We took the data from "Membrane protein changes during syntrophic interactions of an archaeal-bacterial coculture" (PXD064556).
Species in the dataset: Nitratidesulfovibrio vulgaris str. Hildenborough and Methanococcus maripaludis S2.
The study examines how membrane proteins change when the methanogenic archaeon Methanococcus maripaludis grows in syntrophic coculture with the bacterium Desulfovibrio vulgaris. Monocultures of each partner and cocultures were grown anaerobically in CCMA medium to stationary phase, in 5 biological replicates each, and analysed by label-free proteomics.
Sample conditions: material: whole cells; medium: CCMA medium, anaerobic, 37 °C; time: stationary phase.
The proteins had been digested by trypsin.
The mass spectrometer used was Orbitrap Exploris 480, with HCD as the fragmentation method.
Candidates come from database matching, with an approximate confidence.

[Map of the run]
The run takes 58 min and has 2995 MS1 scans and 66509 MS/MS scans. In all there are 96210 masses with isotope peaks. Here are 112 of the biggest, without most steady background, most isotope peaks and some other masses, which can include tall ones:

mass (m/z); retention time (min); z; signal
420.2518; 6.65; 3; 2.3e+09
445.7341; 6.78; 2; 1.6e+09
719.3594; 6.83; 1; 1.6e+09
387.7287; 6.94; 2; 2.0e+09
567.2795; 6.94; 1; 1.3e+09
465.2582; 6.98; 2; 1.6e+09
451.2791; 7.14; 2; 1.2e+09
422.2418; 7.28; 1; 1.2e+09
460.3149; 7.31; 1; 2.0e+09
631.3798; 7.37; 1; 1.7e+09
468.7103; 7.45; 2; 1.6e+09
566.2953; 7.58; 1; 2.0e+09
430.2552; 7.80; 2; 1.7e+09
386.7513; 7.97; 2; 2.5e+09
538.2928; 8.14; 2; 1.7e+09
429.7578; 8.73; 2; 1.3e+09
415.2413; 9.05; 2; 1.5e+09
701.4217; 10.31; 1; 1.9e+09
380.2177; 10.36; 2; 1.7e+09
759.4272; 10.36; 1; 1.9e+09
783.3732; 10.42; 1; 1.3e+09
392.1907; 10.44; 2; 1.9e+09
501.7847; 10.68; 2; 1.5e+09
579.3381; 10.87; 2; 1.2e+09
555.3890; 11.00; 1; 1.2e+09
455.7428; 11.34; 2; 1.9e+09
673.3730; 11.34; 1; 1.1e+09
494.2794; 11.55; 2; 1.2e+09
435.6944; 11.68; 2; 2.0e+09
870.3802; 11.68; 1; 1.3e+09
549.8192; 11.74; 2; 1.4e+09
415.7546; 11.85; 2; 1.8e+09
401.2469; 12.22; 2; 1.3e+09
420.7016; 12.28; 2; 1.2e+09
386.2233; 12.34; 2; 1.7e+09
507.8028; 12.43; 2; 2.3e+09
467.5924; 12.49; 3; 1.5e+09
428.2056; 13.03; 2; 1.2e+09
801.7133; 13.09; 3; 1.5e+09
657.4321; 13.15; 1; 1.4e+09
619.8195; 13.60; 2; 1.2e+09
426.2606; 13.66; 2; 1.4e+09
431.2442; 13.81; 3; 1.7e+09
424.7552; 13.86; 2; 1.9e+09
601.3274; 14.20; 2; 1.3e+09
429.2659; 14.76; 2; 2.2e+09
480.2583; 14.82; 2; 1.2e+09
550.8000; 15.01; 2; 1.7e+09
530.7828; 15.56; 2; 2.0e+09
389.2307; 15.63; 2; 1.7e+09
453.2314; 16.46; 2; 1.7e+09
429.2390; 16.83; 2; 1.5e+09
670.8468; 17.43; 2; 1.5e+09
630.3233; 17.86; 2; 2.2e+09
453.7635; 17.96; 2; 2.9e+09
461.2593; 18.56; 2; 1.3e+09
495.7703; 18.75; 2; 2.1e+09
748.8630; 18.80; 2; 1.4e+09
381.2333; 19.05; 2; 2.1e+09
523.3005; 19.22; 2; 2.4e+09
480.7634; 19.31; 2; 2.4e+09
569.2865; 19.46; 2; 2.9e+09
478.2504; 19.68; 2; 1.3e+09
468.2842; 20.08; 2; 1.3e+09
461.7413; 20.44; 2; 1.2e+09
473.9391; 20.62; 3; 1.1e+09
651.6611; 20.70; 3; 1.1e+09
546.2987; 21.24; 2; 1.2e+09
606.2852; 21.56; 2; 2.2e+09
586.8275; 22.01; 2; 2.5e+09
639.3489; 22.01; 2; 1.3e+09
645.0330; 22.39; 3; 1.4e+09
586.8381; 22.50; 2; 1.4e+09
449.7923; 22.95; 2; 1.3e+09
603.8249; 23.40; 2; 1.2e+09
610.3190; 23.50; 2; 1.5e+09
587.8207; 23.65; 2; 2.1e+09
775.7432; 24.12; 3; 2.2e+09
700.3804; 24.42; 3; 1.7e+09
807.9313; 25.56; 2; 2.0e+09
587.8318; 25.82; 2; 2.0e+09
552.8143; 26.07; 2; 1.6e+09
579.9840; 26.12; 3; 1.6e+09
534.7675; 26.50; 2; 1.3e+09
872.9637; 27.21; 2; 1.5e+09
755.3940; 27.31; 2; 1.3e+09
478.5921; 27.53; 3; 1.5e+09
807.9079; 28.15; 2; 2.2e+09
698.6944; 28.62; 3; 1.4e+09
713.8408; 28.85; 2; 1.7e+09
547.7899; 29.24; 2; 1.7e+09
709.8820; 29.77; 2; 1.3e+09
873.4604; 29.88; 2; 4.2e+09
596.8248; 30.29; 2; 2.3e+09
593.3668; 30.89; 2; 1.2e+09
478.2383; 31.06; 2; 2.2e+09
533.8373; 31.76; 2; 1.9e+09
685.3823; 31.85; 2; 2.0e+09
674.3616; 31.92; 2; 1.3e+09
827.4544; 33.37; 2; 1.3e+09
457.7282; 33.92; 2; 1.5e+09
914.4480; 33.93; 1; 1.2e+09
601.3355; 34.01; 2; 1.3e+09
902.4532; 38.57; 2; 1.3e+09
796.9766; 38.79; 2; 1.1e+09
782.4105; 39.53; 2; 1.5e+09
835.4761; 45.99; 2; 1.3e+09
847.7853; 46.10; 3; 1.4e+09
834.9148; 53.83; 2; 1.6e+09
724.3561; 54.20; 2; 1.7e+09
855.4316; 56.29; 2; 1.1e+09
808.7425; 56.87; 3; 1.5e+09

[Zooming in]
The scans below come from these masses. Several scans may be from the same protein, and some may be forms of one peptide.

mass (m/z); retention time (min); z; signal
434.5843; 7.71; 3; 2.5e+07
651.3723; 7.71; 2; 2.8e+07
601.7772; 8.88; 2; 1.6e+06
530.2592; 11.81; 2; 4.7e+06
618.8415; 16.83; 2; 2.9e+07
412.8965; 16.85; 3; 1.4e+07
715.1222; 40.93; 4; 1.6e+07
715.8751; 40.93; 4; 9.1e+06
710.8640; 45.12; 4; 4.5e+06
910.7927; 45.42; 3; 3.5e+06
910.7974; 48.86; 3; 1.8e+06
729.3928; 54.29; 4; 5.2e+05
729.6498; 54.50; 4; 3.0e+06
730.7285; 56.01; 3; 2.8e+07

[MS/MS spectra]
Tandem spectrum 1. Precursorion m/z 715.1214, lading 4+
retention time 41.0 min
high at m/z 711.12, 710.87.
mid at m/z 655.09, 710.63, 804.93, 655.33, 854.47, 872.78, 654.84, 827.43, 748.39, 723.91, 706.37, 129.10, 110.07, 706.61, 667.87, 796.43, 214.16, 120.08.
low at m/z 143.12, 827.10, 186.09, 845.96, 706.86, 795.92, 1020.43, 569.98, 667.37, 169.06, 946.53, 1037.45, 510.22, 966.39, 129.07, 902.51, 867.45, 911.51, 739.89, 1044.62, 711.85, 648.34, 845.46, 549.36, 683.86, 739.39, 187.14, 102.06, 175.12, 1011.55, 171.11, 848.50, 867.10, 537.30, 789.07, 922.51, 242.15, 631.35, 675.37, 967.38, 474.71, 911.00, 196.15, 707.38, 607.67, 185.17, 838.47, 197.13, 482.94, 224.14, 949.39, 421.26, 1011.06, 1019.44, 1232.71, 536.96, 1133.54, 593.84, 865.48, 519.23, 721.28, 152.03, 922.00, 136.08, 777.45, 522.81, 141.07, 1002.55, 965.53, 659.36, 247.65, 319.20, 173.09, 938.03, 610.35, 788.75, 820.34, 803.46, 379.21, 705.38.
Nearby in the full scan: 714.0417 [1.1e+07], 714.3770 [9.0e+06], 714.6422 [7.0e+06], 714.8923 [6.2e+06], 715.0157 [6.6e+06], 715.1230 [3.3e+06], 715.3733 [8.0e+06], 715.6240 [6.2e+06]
Putative peptide: QIHDEDVEALVLEEVYRIPDRYR [0.99]
Protein: 2-isopropylmalate synthase (leuA, Q726X5, Nitratidesulfovibrio vulgaris)
Explained peaks: 102.06 -> Imm-E | 110.07 -> Imm-H | 136.08 -> Imm-Y | 175.12 -> y1 | 214.16 -> a2 | 224.14 -> b2-H2O | 242.15 -> b2 | 247.65 -> y3++ | 379.21 -> b3 | 474.71 -> b8-H2O++ | 510.22 -> b9-H2O++ | 519.23 -> b9++ | 536.96 -> y12+++ | 537.30 -> y12+++ isotope | 569.98 -> y13+++ | 607.67 -> y14+++ | 610.35 -> y9-H2O++ | 631.35 -> y15+++ | 654.84 -> y21++++ | 655.09 -> y21++++ isotope | 655.33 -> y21++++ 2nd isotope | 675.37 -> y10-NH3++ | 683.86 -> y10++ | 706.37 -> y5 | 707.38 -> y17+++ | 710.63 -> prec-H2O++++ | 710.87 -> prec-NH3++++ | 711.12 -> prec-NH3++++ isotope | 721.28 -> b6-NH3 | 739.39 -> y11-H2O++ | 739.89 -> y11-NH3++ | 748.39 -> y11++ | 788.75 -> y19+++ | 795.92 -> y12-H2O++ | 804.93 -> y12++ | 820.34 -> b7-NH3 | 827.10 -> y20+++ | 845.46 -> y13-H2O++ | 845.96 -> y13-NH3++ | 854.47 -> y13++ | 872.78 -> y21+++ | 911.00 -> y14++ | 946.53 -> y15++ | 949.39 -> b8-NH3 | 1002.55 -> y16-NH3++ | 1011.06 -> y16++ | 1019.44 -> b9-H2O | 1020.43 -> b9-NH3 | 1037.45 -> b9

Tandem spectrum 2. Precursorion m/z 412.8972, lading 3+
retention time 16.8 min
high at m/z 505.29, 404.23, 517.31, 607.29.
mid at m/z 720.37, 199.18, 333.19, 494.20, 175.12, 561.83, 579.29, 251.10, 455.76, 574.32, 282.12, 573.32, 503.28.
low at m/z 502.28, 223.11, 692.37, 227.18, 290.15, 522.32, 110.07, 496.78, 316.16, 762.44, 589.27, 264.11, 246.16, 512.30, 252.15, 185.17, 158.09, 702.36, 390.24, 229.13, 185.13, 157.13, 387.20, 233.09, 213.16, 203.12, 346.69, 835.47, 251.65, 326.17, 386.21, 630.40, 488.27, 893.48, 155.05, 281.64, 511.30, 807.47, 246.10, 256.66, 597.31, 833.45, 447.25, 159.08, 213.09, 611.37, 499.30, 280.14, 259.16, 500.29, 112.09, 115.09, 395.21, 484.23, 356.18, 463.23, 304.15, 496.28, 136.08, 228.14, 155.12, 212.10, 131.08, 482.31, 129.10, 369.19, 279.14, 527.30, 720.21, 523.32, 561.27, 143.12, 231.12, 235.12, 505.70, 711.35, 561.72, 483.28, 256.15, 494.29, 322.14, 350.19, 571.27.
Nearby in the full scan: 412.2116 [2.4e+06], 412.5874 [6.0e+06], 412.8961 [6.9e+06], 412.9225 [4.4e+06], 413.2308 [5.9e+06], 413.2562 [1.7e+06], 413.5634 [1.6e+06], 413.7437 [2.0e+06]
Putative peptide: GSHPDIIIASAR [0.99]
Protein: 2-isopropylmalate synthase (leuA, Q726X5, Nitratidesulfovibrio vulgaris)
Explained peaks: 110.07 -> Imm-H | 112.09 -> Imm-R-NH3 | 131.08 -> int. AS-CO | 157.13 -> int. IA-CO | 158.09 -> y1-NH3 | 159.08 -> int. AS | 175.12 -> y1 | 185.13 -> int. IA | 199.18 -> int. II-CO | 213.09 -> int. PD | 227.18 -> int. II | 229.13 -> y2-NH3 | 235.12 -> int. HP | 246.16 -> y2 | 259.16 -> y5++ | 264.11 -> b3-H2O | 282.12 -> b3 | 304.15 -> b6++ | 316.16 -> y3-NH3 | 326.17 -> int. PDI | 333.19 -> y3 | 386.21 -> y4-H2O | 387.20 -> y4-NH3 | 404.23 -> y4 | 463.23 -> int. HPDI | 494.20 -> b5 | 499.30 -> y5-H2O | 500.29 -> y5-NH3 | 517.31 -> y5 | 579.29 -> a6 | 589.27 -> b6-H2O | 607.29 -> b6 | 630.40 -> y6 | 692.37 -> a7 | 702.36 -> b7-H2O | 720.37 -> b7 | 833.45 -> b8

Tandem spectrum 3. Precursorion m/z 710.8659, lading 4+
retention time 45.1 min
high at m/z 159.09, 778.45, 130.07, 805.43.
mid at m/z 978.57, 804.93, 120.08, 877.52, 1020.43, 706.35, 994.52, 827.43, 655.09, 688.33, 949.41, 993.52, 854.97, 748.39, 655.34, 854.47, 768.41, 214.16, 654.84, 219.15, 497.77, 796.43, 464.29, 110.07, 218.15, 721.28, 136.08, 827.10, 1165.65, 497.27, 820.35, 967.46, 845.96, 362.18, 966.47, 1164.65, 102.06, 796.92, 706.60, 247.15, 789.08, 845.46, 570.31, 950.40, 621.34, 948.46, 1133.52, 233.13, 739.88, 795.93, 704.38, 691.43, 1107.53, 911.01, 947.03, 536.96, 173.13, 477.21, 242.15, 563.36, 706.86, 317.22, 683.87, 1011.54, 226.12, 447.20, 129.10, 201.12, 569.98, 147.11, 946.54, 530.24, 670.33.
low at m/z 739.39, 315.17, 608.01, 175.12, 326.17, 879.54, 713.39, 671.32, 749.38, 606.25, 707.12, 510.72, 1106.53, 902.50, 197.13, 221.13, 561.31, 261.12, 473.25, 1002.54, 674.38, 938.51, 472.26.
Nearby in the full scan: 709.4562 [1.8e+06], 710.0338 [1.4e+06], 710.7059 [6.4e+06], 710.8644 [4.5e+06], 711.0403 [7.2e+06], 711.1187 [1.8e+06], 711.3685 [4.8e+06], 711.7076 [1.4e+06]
Relative to scan 1, the neutral mass is about 17.02 Da lighter. Shared peaks include that scan's y11++, y12++, y12+++, y13++, y13+++, y14++, y15++ and y20+++. Shifted by that mass, divided by the ion's charge: that scan's b3 to 362.18, b9 to 1020.43, b9++ to 510.72.
Putative peptide: (-17.03)-QIHDEDVEALVLEEVYRIPDRYR [0.99]
Protein: 2-isopropylmalate synthase (leuA, Q726X5, Nitratidesulfovibrio vulgaris)
Explained peaks: 102.06 -> Imm-E | 110.07 -> Imm-H | 136.08 -> Imm-Y | 175.12 -> y1 | 197.13 -> a2 | 326.17 -> int. IPD | 362.18 -> b3 | 477.21 -> b4 | 510.72 -> b9++ | 536.96 -> y12+++ | 569.98 -> y13+++ | 570.31 -> y13+++ isotope | 606.25 -> b5 | 674.38 -> y16+++ | 683.87 -> y10++ | 706.60 -> prec-NH3++++ | 721.28 -> b6 | 739.39 -> y11-H2O++ | 739.88 -> y11-NH3++ | 748.39 -> y11++ | 795.93 -> y12-H2O++ | 796.43 -> y12-H2O++ isotope | 804.93 -> y12++ | 805.43 -> y12++ isotope | 820.35 -> b7 | 827.10 -> y20+++ | 827.43 -> y20+++ isotope | 845.46 -> y13-H2O++ | 845.96 -> y13-NH3++ | 854.47 -> y13++ | 854.97 -> y13++ isotope | 902.50 -> y14-NH3++ | 911.01 -> y14++ | 946.54 -> y15++ | 1002.54 -> y16-NH3++ | 1020.43 -> b9 | 1133.52 -> b10
Likely co-fragmented peptide: QITFSEPYWTVSQVFVAK (3+), giving 147.11 -> y1 | 218.15 -> y2 | 242.15 -> b2 | 317.22 -> y3 | 464.29 -> y4 | 563.36 -> y5 | 778.45 -> y7 | 877.52 -> y8 | 966.47 -> b8 | 978.57 -> y9 | 1164.65 -> y10

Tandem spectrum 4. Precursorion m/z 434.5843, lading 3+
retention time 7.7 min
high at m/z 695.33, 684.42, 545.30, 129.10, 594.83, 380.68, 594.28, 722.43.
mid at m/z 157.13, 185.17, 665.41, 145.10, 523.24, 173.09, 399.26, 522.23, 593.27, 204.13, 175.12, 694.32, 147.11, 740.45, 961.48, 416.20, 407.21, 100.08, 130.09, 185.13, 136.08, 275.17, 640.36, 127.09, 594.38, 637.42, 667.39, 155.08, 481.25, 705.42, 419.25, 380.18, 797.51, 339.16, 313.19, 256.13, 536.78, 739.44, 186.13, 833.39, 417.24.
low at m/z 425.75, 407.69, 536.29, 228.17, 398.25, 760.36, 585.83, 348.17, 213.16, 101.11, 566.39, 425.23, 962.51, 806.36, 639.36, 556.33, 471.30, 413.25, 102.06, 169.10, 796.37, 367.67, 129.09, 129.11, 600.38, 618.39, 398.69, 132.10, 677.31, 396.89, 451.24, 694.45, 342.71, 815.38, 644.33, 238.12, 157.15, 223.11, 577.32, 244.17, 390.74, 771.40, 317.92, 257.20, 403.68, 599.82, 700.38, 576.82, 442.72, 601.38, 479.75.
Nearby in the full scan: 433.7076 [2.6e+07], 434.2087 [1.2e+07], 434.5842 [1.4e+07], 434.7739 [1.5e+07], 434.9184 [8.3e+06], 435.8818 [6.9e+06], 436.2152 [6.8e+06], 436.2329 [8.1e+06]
Putative peptide: LVKKEEEKEGI [0.98]
Protein: 2-isopropylmalate synthase (leuA, Q726X5, Nitratidesulfovibrio vulgaris)
Explained peaks: 101.11 -> Imm-K | 102.06 -> Imm-E | 132.10 -> y1 | 185.17 -> a2 | 213.16 -> b2 | 396.89 -> y10+++ | 481.25 -> y8++ | 536.29 -> y9-H2O++ | 536.78 -> y9-NH3++ | 545.30 -> y9++ | 576.82 -> b10-H2O++ | 577.32 -> b10-NH3++ | 585.83 -> b10++ | 594.83 -> y10++ | 815.38 -> y7-H2O | 833.39 -> y7 | 961.48 -> y8
Likely co-fragmented peptide: ALGRPVAGK (2+), giving 147.11 -> y1 | 185.13 -> b2 | 204.13 -> y2 | 275.17 -> y3 | 398.25 -> b4 | 471.30 -> y5 | 594.38 -> b6 | 665.41 -> b7 | 684.42 -> y7 | 722.43 -> b8 | 797.51 -> y8

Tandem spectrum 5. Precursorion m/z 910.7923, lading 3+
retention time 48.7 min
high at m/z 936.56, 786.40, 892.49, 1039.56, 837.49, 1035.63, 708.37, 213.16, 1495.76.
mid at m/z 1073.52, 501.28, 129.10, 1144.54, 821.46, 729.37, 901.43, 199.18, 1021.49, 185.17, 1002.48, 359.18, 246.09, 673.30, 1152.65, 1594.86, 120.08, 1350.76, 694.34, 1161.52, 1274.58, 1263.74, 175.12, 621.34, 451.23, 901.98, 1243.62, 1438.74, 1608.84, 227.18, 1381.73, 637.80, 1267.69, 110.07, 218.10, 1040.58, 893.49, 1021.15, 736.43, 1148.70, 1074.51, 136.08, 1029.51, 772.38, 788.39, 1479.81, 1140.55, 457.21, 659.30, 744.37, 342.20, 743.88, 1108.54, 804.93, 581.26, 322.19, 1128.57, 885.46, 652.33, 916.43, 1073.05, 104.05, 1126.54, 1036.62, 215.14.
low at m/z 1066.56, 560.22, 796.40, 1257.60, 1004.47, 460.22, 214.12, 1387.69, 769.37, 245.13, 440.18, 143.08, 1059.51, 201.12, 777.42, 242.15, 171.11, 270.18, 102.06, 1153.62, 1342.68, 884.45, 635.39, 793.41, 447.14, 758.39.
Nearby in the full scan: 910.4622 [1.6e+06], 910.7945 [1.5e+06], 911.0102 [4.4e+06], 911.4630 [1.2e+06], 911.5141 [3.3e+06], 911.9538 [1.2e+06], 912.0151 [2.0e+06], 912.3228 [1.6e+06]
Putative peptide: NMITGAAQMDGAIIVVAATDGPMPQTR as its M+1 isotope [0.90]
Protein: Elongation factor Tu (tuf, Q727D5, Nitratidesulfovibrio vulgaris)
Explained peaks: 104.05 -> Imm-M | 175.12 -> y1 | 218.10 -> a2 | 242.15 -> int. GAI | 246.09 -> b2 | 270.18 -> int. VVA | 359.18 -> b3 | 460.22 -> b4 | 501.28 -> y4 | 729.37 -> y6 | 769.37 -> b8-H2O | 786.40 -> y7 | 901.43 -> y8 | 1002.48 -> y9 | 1073.52 -> y10 | 1126.54 -> y11-H2O | 1144.54 -> y11 | 1161.52 -> b12 | 1243.62 -> y12 | 1274.58 -> b13 | 1342.68 -> y13 | 1387.69 -> b14 | 1438.74 -> y14-NH3

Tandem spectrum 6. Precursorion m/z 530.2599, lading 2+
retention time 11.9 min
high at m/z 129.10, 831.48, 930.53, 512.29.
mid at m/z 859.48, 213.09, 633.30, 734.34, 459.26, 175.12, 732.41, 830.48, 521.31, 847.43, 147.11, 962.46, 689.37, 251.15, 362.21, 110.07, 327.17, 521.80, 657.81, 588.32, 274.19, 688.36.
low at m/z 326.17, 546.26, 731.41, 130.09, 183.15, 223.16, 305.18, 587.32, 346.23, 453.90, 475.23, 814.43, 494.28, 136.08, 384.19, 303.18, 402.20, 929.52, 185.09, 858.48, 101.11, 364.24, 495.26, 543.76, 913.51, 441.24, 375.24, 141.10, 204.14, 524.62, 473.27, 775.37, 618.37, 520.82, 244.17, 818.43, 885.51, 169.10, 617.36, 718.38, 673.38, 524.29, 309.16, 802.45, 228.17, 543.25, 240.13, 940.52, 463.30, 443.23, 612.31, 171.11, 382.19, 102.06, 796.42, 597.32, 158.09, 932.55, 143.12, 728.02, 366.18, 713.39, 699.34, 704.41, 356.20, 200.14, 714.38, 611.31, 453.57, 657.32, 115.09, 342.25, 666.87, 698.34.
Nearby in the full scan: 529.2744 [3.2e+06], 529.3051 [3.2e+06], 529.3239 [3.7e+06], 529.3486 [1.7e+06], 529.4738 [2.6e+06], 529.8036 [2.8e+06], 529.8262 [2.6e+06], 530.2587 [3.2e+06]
Putative peptide: no peptide assigned

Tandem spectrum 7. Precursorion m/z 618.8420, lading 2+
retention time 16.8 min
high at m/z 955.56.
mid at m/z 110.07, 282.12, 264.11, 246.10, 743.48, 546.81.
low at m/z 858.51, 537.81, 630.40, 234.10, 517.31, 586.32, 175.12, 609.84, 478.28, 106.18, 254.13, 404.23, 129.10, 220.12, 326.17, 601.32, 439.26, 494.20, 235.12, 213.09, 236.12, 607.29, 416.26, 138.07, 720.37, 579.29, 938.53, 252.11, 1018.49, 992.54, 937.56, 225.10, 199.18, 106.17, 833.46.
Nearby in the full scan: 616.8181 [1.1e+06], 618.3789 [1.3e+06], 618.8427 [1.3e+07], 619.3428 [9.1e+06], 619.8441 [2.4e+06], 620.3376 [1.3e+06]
Same neutral mass as scan 2, at another charge and at about the same time. Shared peaks include scan 2's b5, b6, b7, b8, y1, y4, y5 and y6.
Putative peptide: GSHPDIIIASAR [0.99]
Protein: 2-isopropylmalate synthase (leuA, Q726X5, Nitratidesulfovibrio vulgaris)
Explained peaks: 110.07 -> Imm-H | 175.12 -> y1 | 213.09 -> int. PD | 225.10 -> int. SH | 235.12 -> int. HP | 254.13 -> a3 | 264.11 -> b3-H2O | 282.12 -> b3 | 326.17 -> int. PDI | 404.23 -> y4 | 439.26 -> int. PDII | 478.28 -> y9++ | 494.20 -> b5 | 517.31 -> y5 | 537.81 -> y10-H2O++ | 546.81 -> y10++ | 579.29 -> a6 | 607.29 -> b6 | 609.84 -> prec-H2O++ | 630.40 -> y6 | 720.37 -> b7 | 743.48 -> y7 | 833.46 -> b8 | 858.51 -> y8 | 937.56 -> y9-H2O | 938.53 -> y9-NH3 | 955.56 -> y9

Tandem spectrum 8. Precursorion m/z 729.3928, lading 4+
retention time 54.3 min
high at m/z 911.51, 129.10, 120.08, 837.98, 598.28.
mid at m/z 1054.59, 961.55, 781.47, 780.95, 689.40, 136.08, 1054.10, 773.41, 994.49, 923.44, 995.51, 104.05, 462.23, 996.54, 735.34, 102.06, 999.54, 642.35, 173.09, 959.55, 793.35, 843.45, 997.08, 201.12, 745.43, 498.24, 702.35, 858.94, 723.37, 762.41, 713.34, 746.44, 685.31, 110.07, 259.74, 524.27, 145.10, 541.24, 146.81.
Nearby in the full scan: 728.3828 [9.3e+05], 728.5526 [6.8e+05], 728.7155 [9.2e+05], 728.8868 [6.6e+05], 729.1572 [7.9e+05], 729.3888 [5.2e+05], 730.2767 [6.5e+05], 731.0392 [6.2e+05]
Putative peptide: HAGFGAGPIDAVFNAIAHIVGRTPQLER [0.90]
Protein: 2-isopropylmalate synthase (leuA, Q726X5, Nitratidesulfovibrio vulgaris)
Explained peaks: 102.06 -> Imm-E | 110.07 -> Imm-H | 120.08 -> Imm-F | 462.23 -> b10++ | 541.24 -> b6 | 598.28 -> b7 | 642.35 -> y5 | 713.34 -> b15++ | 745.43 -> y13++ | 780.95 -> y14++ | 837.98 -> y15++ | 911.51 -> y16++ | 923.44 -> b10 | 994.49 -> b11 | 996.54 -> y18++ | 999.54 -> b21-H2O++

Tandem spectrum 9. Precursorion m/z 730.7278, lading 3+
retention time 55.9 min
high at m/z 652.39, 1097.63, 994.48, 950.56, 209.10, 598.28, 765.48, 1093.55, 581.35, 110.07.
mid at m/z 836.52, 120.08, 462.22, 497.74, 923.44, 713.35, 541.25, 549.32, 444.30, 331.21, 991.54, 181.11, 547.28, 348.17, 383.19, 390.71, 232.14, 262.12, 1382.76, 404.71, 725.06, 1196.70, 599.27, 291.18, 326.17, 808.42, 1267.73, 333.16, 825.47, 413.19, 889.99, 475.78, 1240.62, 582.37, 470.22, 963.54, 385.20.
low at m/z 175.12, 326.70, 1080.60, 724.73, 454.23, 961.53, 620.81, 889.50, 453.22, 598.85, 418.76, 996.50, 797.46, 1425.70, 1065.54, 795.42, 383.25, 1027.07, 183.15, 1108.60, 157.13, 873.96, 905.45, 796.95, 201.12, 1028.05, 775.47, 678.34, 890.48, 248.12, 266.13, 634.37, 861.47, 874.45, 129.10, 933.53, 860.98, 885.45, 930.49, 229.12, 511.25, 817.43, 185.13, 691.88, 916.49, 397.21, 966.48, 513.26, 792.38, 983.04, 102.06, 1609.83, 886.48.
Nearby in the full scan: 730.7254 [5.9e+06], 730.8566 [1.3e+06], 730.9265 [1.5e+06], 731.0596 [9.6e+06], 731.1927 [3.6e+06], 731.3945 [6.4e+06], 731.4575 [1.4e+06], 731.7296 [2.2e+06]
Against scan 8, this peptide measures about 724.38 Da lighter. Shared peaks include scan 8's b6, b7, b10, b10++, b11 and b15++. Moved by the same mass, divided by the ion's charge: scan 8's y14++ to 418.76 (y8++ here), y15++ to 475.78 (y9++ here), y16++ to 549.32 (y10++ here).
Putative peptide: HAGFGAGPIDAVFNAIAHIVGR [0.99]
Protein: 2-isopropylmalate synthase (leuA, Q726X5, Nitratidesulfovibrio vulgaris)
Explained peaks: 110.07 -> Imm-H | 120.08 -> Imm-F | 157.13 -> int. AI-CO | 175.12 -> y1 | 181.11 -> a2 | 185.13 -> int. AI | 201.12 -> int. ID-CO | 209.10 -> b2 | 229.12 -> int. ID | 232.14 -> y2 | 248.12 -> b3-H2O | 262.12 -> int. FN | 266.13 -> b3 | 291.18 -> y5++ | 326.17 -> int. PID | 326.70 -> y6++ | 331.21 -> y3 | 333.16 -> int. FNA | 348.17 -> b8++ | 385.20 -> a4 | 397.21 -> int. PIDA | 404.71 -> b9++ | 413.19 -> b4 | 418.76 -> y8++ | 444.30 -> y4 | 453.22 -> b10-H2O++ | 462.22 -> b10++ | 470.22 -> b5 | 475.78 -> y9++ | 497.74 -> b11++ | 513.26 -> a6 | 541.25 -> b6 | 547.28 -> b12++ | 549.32 -> y10++ | 581.35 -> y5 | 598.28 -> b7 | 598.85 -> y11++ | 620.81 -> b13++ | 634.37 -> y12++ | 652.39 -> y6 | 691.88 -> y13++ | 713.35 -> b15++ | 724.73 -> prec-H2O+++ | 725.06 -> prec-NH3+++ | 765.48 -> y7 | 796.95 -> y15++ | 808.42 -> b9 | 825.47 -> y16++ | 836.52 -> y8 | 860.98 -> y17++ | 889.50 -> y18++ | 889.99 -> y18++ isotope | 923.44 -> b10 | 930.49 -> b19++ | 933.53 -> y9-NH3 | 950.56 -> y9 | 966.48 -> a11 | 991.54 -> y20++ | 994.48 -> b11 | 1027.07 -> y21++ | 1080.60 -> y10-NH3 | 1093.55 -> b12 | 1097.63 -> y10 | 1196.70 -> y11 | 1240.62 -> b13 | 1267.73 -> y12 | 1382.76 -> y13 | 1425.70 -> b15 | 1609.83 -> b17

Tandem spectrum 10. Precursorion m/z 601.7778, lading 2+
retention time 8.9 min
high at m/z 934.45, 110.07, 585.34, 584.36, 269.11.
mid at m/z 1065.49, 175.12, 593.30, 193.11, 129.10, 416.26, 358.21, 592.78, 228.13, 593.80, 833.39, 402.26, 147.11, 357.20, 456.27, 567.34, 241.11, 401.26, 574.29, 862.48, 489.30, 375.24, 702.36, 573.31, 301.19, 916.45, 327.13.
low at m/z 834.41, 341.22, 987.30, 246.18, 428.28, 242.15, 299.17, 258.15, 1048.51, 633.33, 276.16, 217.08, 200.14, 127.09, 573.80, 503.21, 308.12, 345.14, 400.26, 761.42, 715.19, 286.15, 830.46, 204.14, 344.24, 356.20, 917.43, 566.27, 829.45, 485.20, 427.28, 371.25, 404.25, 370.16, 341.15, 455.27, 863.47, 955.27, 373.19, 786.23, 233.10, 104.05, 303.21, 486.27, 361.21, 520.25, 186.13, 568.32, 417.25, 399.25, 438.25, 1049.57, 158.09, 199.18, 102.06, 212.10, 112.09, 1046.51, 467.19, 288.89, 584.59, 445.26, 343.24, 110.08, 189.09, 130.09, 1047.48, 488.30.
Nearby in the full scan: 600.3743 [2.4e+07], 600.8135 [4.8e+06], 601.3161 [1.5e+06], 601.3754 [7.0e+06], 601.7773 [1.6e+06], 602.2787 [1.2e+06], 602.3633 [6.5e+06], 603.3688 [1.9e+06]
Putative peptide: HMTMEQAQAR [0.99]
Protein: Cation efflux family protein (DVU_0164, Q72FP9, Nitratidesulfovibrio vulgaris)
Explained peaks: 102.06 -> Imm-E | 104.05 -> Imm-M | 110.07 -> Imm-H | 112.09 -> Imm-R-NH3 | 158.09 -> y1-NH3 | 175.12 -> y1 | 241.11 -> a2 | 269.11 -> b2 | 370.16 -> b3 | 445.26 -> y4 | 573.31 -> y5 | 702.36 -> y6 | 833.39 -> y7 | 917.43 -> y8-NH3 | 934.45 -> y8 | 1047.48 -> y9-H2O | 1065.49 -> y9

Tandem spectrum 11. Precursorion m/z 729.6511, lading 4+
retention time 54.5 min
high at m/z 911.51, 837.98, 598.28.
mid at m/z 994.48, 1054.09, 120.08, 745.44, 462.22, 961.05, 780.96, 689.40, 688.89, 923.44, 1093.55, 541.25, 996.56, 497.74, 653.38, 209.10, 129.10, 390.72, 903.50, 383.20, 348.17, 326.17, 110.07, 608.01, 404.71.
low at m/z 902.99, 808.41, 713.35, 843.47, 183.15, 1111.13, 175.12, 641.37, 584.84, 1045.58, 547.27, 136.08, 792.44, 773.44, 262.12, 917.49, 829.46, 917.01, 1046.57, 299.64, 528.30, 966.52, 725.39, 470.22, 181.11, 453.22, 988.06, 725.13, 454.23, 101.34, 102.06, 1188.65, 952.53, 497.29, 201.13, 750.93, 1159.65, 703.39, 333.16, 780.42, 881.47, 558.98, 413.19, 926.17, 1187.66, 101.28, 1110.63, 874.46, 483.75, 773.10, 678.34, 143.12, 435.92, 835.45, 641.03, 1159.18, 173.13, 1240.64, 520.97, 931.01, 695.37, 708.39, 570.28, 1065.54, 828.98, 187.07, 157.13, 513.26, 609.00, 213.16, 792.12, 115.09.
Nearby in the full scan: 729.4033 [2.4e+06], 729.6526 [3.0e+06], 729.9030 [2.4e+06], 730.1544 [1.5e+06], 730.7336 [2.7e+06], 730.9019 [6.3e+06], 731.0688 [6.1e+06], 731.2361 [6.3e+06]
Putative peptide: HAGFGAGPIDAVFNAIAHIVGRTPQLER as its M+1 isotope [0.99]
Protein: 2-isopropylmalate synthase (leuA, Q726X5, Nitratidesulfovibrio vulgaris)
Explained peaks: 102.06 -> Imm-E | 110.07 -> Imm-H | 120.08 -> Imm-F | 175.12 -> y1 | 181.11 -> a2 | 187.07 -> int. DA | 209.10 -> b2 | 213.16 -> int. IV | 262.12 -> int. FN | 299.64 -> b7++ | 326.17 -> int. PID | 333.16 -> int. FNA | 348.17 -> b8++ | 383.20 -> int. GPID | 404.71 -> b9++ | 413.19 -> b4 | 435.92 -> y11+++ | 453.22 -> b10-H2O++ | 462.22 -> b10++ | 470.22 -> b5 | 497.29 -> y13+++ | 497.74 -> b11++ | 513.26 -> a6 | 520.97 -> y14+++ | 528.30 -> y9++ | 541.25 -> b6 | 547.27 -> b12++ | 558.98 -> y15+++ | 570.28 -> a7 | 584.84 -> y10++ | 598.28 -> b7 | 608.01 -> y16+++ | 641.03 -> y17+++ | 641.37 -> y17+++ isotope | 653.38 -> y11++ | 688.89 -> y12++ | 689.40 -> y12++ isotope | 713.35 -> b15++ | 725.13 -> prec-NH3++++ | 725.39 -> y6-H2O | 745.44 -> y13++ | 773.10 -> y21+++ | 773.44 -> y21+++ isotope | 780.42 -> a9 | 780.96 -> y14++ | 808.41 -> b9 | 828.98 -> y15-H2O++ | 829.46 -> y15-NH3++ | 837.98 -> y15++ | 902.99 -> y16-NH3++ | 911.51 -> y16++ | 923.44 -> b10 | 952.53 -> y17-NH3++ | 961.05 -> y17++ | 988.06 -> y18-NH3++ | 994.48 -> b11 | 996.56 -> y18++ | 1054.09 -> y19++ | 1093.55 -> b12 | 1110.63 -> y20++ | 1111.13 -> y20++ isotope | 1187.66 -> y22++

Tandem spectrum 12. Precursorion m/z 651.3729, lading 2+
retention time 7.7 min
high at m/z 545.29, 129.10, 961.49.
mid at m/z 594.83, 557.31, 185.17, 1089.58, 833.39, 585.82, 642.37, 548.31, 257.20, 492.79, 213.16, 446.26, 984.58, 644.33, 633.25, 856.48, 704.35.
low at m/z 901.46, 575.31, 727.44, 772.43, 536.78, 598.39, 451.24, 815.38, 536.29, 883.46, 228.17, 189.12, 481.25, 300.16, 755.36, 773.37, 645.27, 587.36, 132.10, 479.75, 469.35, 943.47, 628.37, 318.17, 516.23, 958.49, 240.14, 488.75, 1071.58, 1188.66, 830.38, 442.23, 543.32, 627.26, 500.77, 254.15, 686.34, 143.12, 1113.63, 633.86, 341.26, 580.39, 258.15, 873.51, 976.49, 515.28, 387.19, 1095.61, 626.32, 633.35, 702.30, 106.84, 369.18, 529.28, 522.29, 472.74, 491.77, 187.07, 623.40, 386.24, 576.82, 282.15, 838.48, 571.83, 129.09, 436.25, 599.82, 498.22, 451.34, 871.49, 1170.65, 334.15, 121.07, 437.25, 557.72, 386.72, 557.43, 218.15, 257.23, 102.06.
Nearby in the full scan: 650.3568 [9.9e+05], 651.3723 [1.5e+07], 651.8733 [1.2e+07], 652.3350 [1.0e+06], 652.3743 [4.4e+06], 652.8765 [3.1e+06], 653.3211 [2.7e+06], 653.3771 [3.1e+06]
The same neutral mass as scan 4, at another charge and at about the same time. Shared peaks include that scan's b2, b10++, y1, y7, y8, y8++, y9++ and y10++.
Putative peptide: LVKKEEEKEGI [0.99]
Protein: 2-isopropylmalate synthase (leuA, Q726X5, Nitratidesulfovibrio vulgaris)
Explained peaks: 102.06 -> Imm-E | 132.10 -> y1 | 185.17 -> a2 | 187.07 -> int. EG | 189.12 -> y2 | 213.16 -> b2 | 228.17 -> int. VK | 240.14 -> int. KE-H2O | 257.20 -> int. KK | 258.15 -> int. KE | 300.16 -> y3-H2O | 318.17 -> y3 | 341.26 -> b3 | 369.18 -> int. KEE-H2O | 386.24 -> int. KKE | 387.19 -> int. KEE | 446.26 -> y4 | 451.34 -> b4-H2O | 469.35 -> b4 | 472.74 -> y8-NH3++ | 481.25 -> y8++ | 492.79 -> b8++ | 515.28 -> int. KKEE | 516.23 -> int. KEEE | 536.29 -> y9-H2O++ | 536.78 -> y9-NH3++ | 545.29 -> y9++ | 548.31 -> b9-H2O++ | 557.31 -> b9++ | 575.31 -> y5 | 576.82 -> b10-H2O++ | 580.39 -> b5-H2O | 585.82 -> b10++ | 594.83 -> y10++ | 598.39 -> b5 | 642.37 -> prec-H2O++ | 686.34 -> y6-H2O | 704.35 -> y6 | 727.44 -> b6 | 815.38 -> y7-H2O | 833.39 -> y7 | 838.48 -> b7-H2O | 856.48 -> b7 | 943.47 -> y8-H2O | 961.49 -> y8 | 984.58 -> b8 | 1071.58 -> y9-H2O | 1089.58 -> y9 | 1095.61 -> b9-H2O | 1188.66 -> y10

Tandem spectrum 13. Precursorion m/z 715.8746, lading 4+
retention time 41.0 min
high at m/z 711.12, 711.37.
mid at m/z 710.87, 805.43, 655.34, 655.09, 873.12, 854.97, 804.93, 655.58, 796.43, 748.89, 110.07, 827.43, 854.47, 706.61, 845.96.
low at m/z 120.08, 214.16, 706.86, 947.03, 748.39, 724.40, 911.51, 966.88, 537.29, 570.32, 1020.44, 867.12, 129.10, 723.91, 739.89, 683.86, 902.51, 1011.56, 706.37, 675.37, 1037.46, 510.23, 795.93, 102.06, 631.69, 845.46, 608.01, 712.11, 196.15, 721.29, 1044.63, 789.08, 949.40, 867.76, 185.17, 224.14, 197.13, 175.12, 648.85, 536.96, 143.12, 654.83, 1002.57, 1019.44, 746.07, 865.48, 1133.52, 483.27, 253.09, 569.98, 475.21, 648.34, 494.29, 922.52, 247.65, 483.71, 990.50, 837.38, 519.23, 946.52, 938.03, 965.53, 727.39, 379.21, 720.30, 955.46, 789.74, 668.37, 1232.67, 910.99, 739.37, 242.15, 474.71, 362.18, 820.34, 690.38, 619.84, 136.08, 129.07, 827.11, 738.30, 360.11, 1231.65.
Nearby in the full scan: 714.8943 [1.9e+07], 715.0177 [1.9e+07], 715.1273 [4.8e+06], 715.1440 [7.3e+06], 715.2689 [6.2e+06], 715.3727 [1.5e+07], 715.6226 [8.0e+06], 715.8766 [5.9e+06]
Putative peptide: QIHDEDVEALVLEEVYRIPDRYR as its M+3 isotope [0.99]
Protein: 2-isopropylmalate synthase (leuA, Q726X5, Nitratidesulfovibrio vulgaris)
Explained peaks: 102.06 -> Imm-E | 110.07 -> Imm-H | 136.08 -> Imm-Y | 175.12 -> y1 | 214.16 -> a2 | 224.14 -> b2-H2O | 242.15 -> b2 | 247.65 -> y3++ | 360.11 -> int. DED | 362.18 -> b3-NH3 | 379.21 -> b3 | 474.71 -> b8-H2O++ | 475.21 -> b8-NH3++ | 483.71 -> b8++ | 494.29 -> y3 | 510.23 -> b9-H2O++ | 519.23 -> b9++ | 536.96 -> y12+++ | 537.29 -> y12+++ isotope | 569.98 -> y13+++ | 570.32 -> y13+++ isotope | 654.83 -> y21++++ | 655.09 -> y21++++ isotope | 655.34 -> y21++++ 2nd isotope | 655.58 -> y21++++ 3rd isotope | 683.86 -> y10++ | 706.37 -> y5 | 710.87 -> prec-NH3++++ | 720.30 -> b6-H2O | 721.29 -> b6-NH3 | 738.30 -> b6 | 739.37 -> y11-H2O++ | 739.89 -> y11-NH3++ | 748.39 -> y11++ | 748.89 -> y11++ isotope | 795.93 -> y12-H2O++ | 796.43 -> y12-H2O++ isotope | 804.93 -> y12++ | 805.43 -> y12++ isotope | 820.34 -> b7-NH3 | 837.38 -> b7 | 845.46 -> y13-H2O++ | 845.96 -> y13-NH3++ | 854.47 -> y13++ | 854.97 -> y13++ isotope | 946.52 -> y15++ | 947.03 -> y15++ isotope | 949.40 -> b8-NH3 | 1019.44 -> b9-H2O | 1020.44 -> b9-NH3 | 1037.46 -> b9 | 1133.52 -> b10-NH3

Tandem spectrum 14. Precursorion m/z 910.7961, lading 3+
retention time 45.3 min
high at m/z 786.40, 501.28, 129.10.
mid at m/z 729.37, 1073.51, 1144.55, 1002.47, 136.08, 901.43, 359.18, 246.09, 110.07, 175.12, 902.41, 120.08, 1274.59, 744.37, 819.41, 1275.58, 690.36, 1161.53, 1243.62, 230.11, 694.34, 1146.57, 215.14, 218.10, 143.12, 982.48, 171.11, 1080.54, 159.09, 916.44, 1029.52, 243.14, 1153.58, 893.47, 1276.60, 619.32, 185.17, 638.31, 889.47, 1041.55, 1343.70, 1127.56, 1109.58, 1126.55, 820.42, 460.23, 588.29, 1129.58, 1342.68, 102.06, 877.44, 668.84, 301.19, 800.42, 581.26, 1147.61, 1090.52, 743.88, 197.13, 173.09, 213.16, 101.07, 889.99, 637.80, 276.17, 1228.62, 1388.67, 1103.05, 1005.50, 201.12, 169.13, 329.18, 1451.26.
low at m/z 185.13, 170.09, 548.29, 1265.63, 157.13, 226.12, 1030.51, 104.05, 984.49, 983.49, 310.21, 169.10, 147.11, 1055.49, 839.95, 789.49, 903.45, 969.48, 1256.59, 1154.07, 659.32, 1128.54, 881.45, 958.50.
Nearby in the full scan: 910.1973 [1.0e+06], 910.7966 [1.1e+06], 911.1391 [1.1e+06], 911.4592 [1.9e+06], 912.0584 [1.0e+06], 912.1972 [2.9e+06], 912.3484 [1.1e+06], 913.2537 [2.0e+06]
Putative peptide: NMITGAAQMDGAIIVVAATDGPMPQTR as its M+1 isotope [0.90]
Protein: Elongation factor Tu (tuf, Q727D5, Nitratidesulfovibrio vulgaris)
Explained peaks: 101.07 -> Imm-Q | 104.05 -> Imm-M | 175.12 -> y1 | 218.10 -> a2 | 230.11 -> int. TGA | 246.09 -> b2 | 276.17 -> y2 | 359.18 -> b3 | 460.23 -> b4 | 501.28 -> y4 | 588.29 -> b6 | 659.32 -> b7 | 729.37 -> y6 | 786.40 -> y7 | 839.95 -> y17-H2O++ | 901.43 -> y8 | 1002.47 -> y9 | 1055.49 -> y10-H2O | 1073.51 -> y10 | 1126.55 -> y11-H2O | 1127.56 -> y11-H2O isotope | 1144.55 -> y11 | 1243.62 -> y12 | 1256.59 -> b13-H2O | 1274.59 -> b13 | 1342.68 -> y13 | 1343.70 -> y13 isotope
Likely co-fragmented peptide: AVEANIFHMGEEDLGKHGIGSLPGSLYEAAMELR (4+), giving 171.11 -> b2 | 548.29 -> y4 | 619.32 -> y5 | 690.36 -> y6 | 819.41 -> y7

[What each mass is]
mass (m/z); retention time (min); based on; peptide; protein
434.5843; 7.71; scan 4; LVKKEEEKEGI; leuA
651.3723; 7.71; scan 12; LVKKEEEKEGI; leuA
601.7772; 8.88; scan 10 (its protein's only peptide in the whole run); HMTMEQAQAR; Cation efflux family protein (Q72FP9) (rests on one peptide)
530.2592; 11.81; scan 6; unlabelled; -
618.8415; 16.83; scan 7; GSHPDIIIASAR; leuA
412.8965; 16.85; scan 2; GSHPDIIIASAR; leuA
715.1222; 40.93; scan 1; QIHDEDVEALVLEEVYRIPDRYR; leuA
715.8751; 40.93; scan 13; QIHDEDVEALVLEEVYRIPDRYR as its M+3 isotope; leuA
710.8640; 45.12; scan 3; (-17.03)-QIHDEDVEALVLEEVYRIPDRYR; leuA
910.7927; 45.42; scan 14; NMITGAAQMDGAIIVVAATDGPMPQTR as its M+1 isotope; tuf
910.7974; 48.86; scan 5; NMITGAAQMDGAIIVVAATDGPMPQTR as its M+1 isotope; tuf
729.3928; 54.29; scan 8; HAGFGAGPIDAVFNAIAHIVGRTPQLER; leuA
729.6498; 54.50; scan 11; HAGFGAGPIDAVFNAIAHIVGRTPQLER as its M+1 isotope; leuA
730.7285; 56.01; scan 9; HAGFGAGPIDAVFNAIAHIVGR; leuA

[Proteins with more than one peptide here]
- Scans 1, 2, 3, 4, 7, 8, 9, 11, 12 and 13: 5 peptides of 2-isopropylmalate synthase (leuA, Q726X5, Nitratidesulfovibrio vulgaris). These scans cover residues 369-391, 421-448, 479-490 and 499-509 of its 509 residues.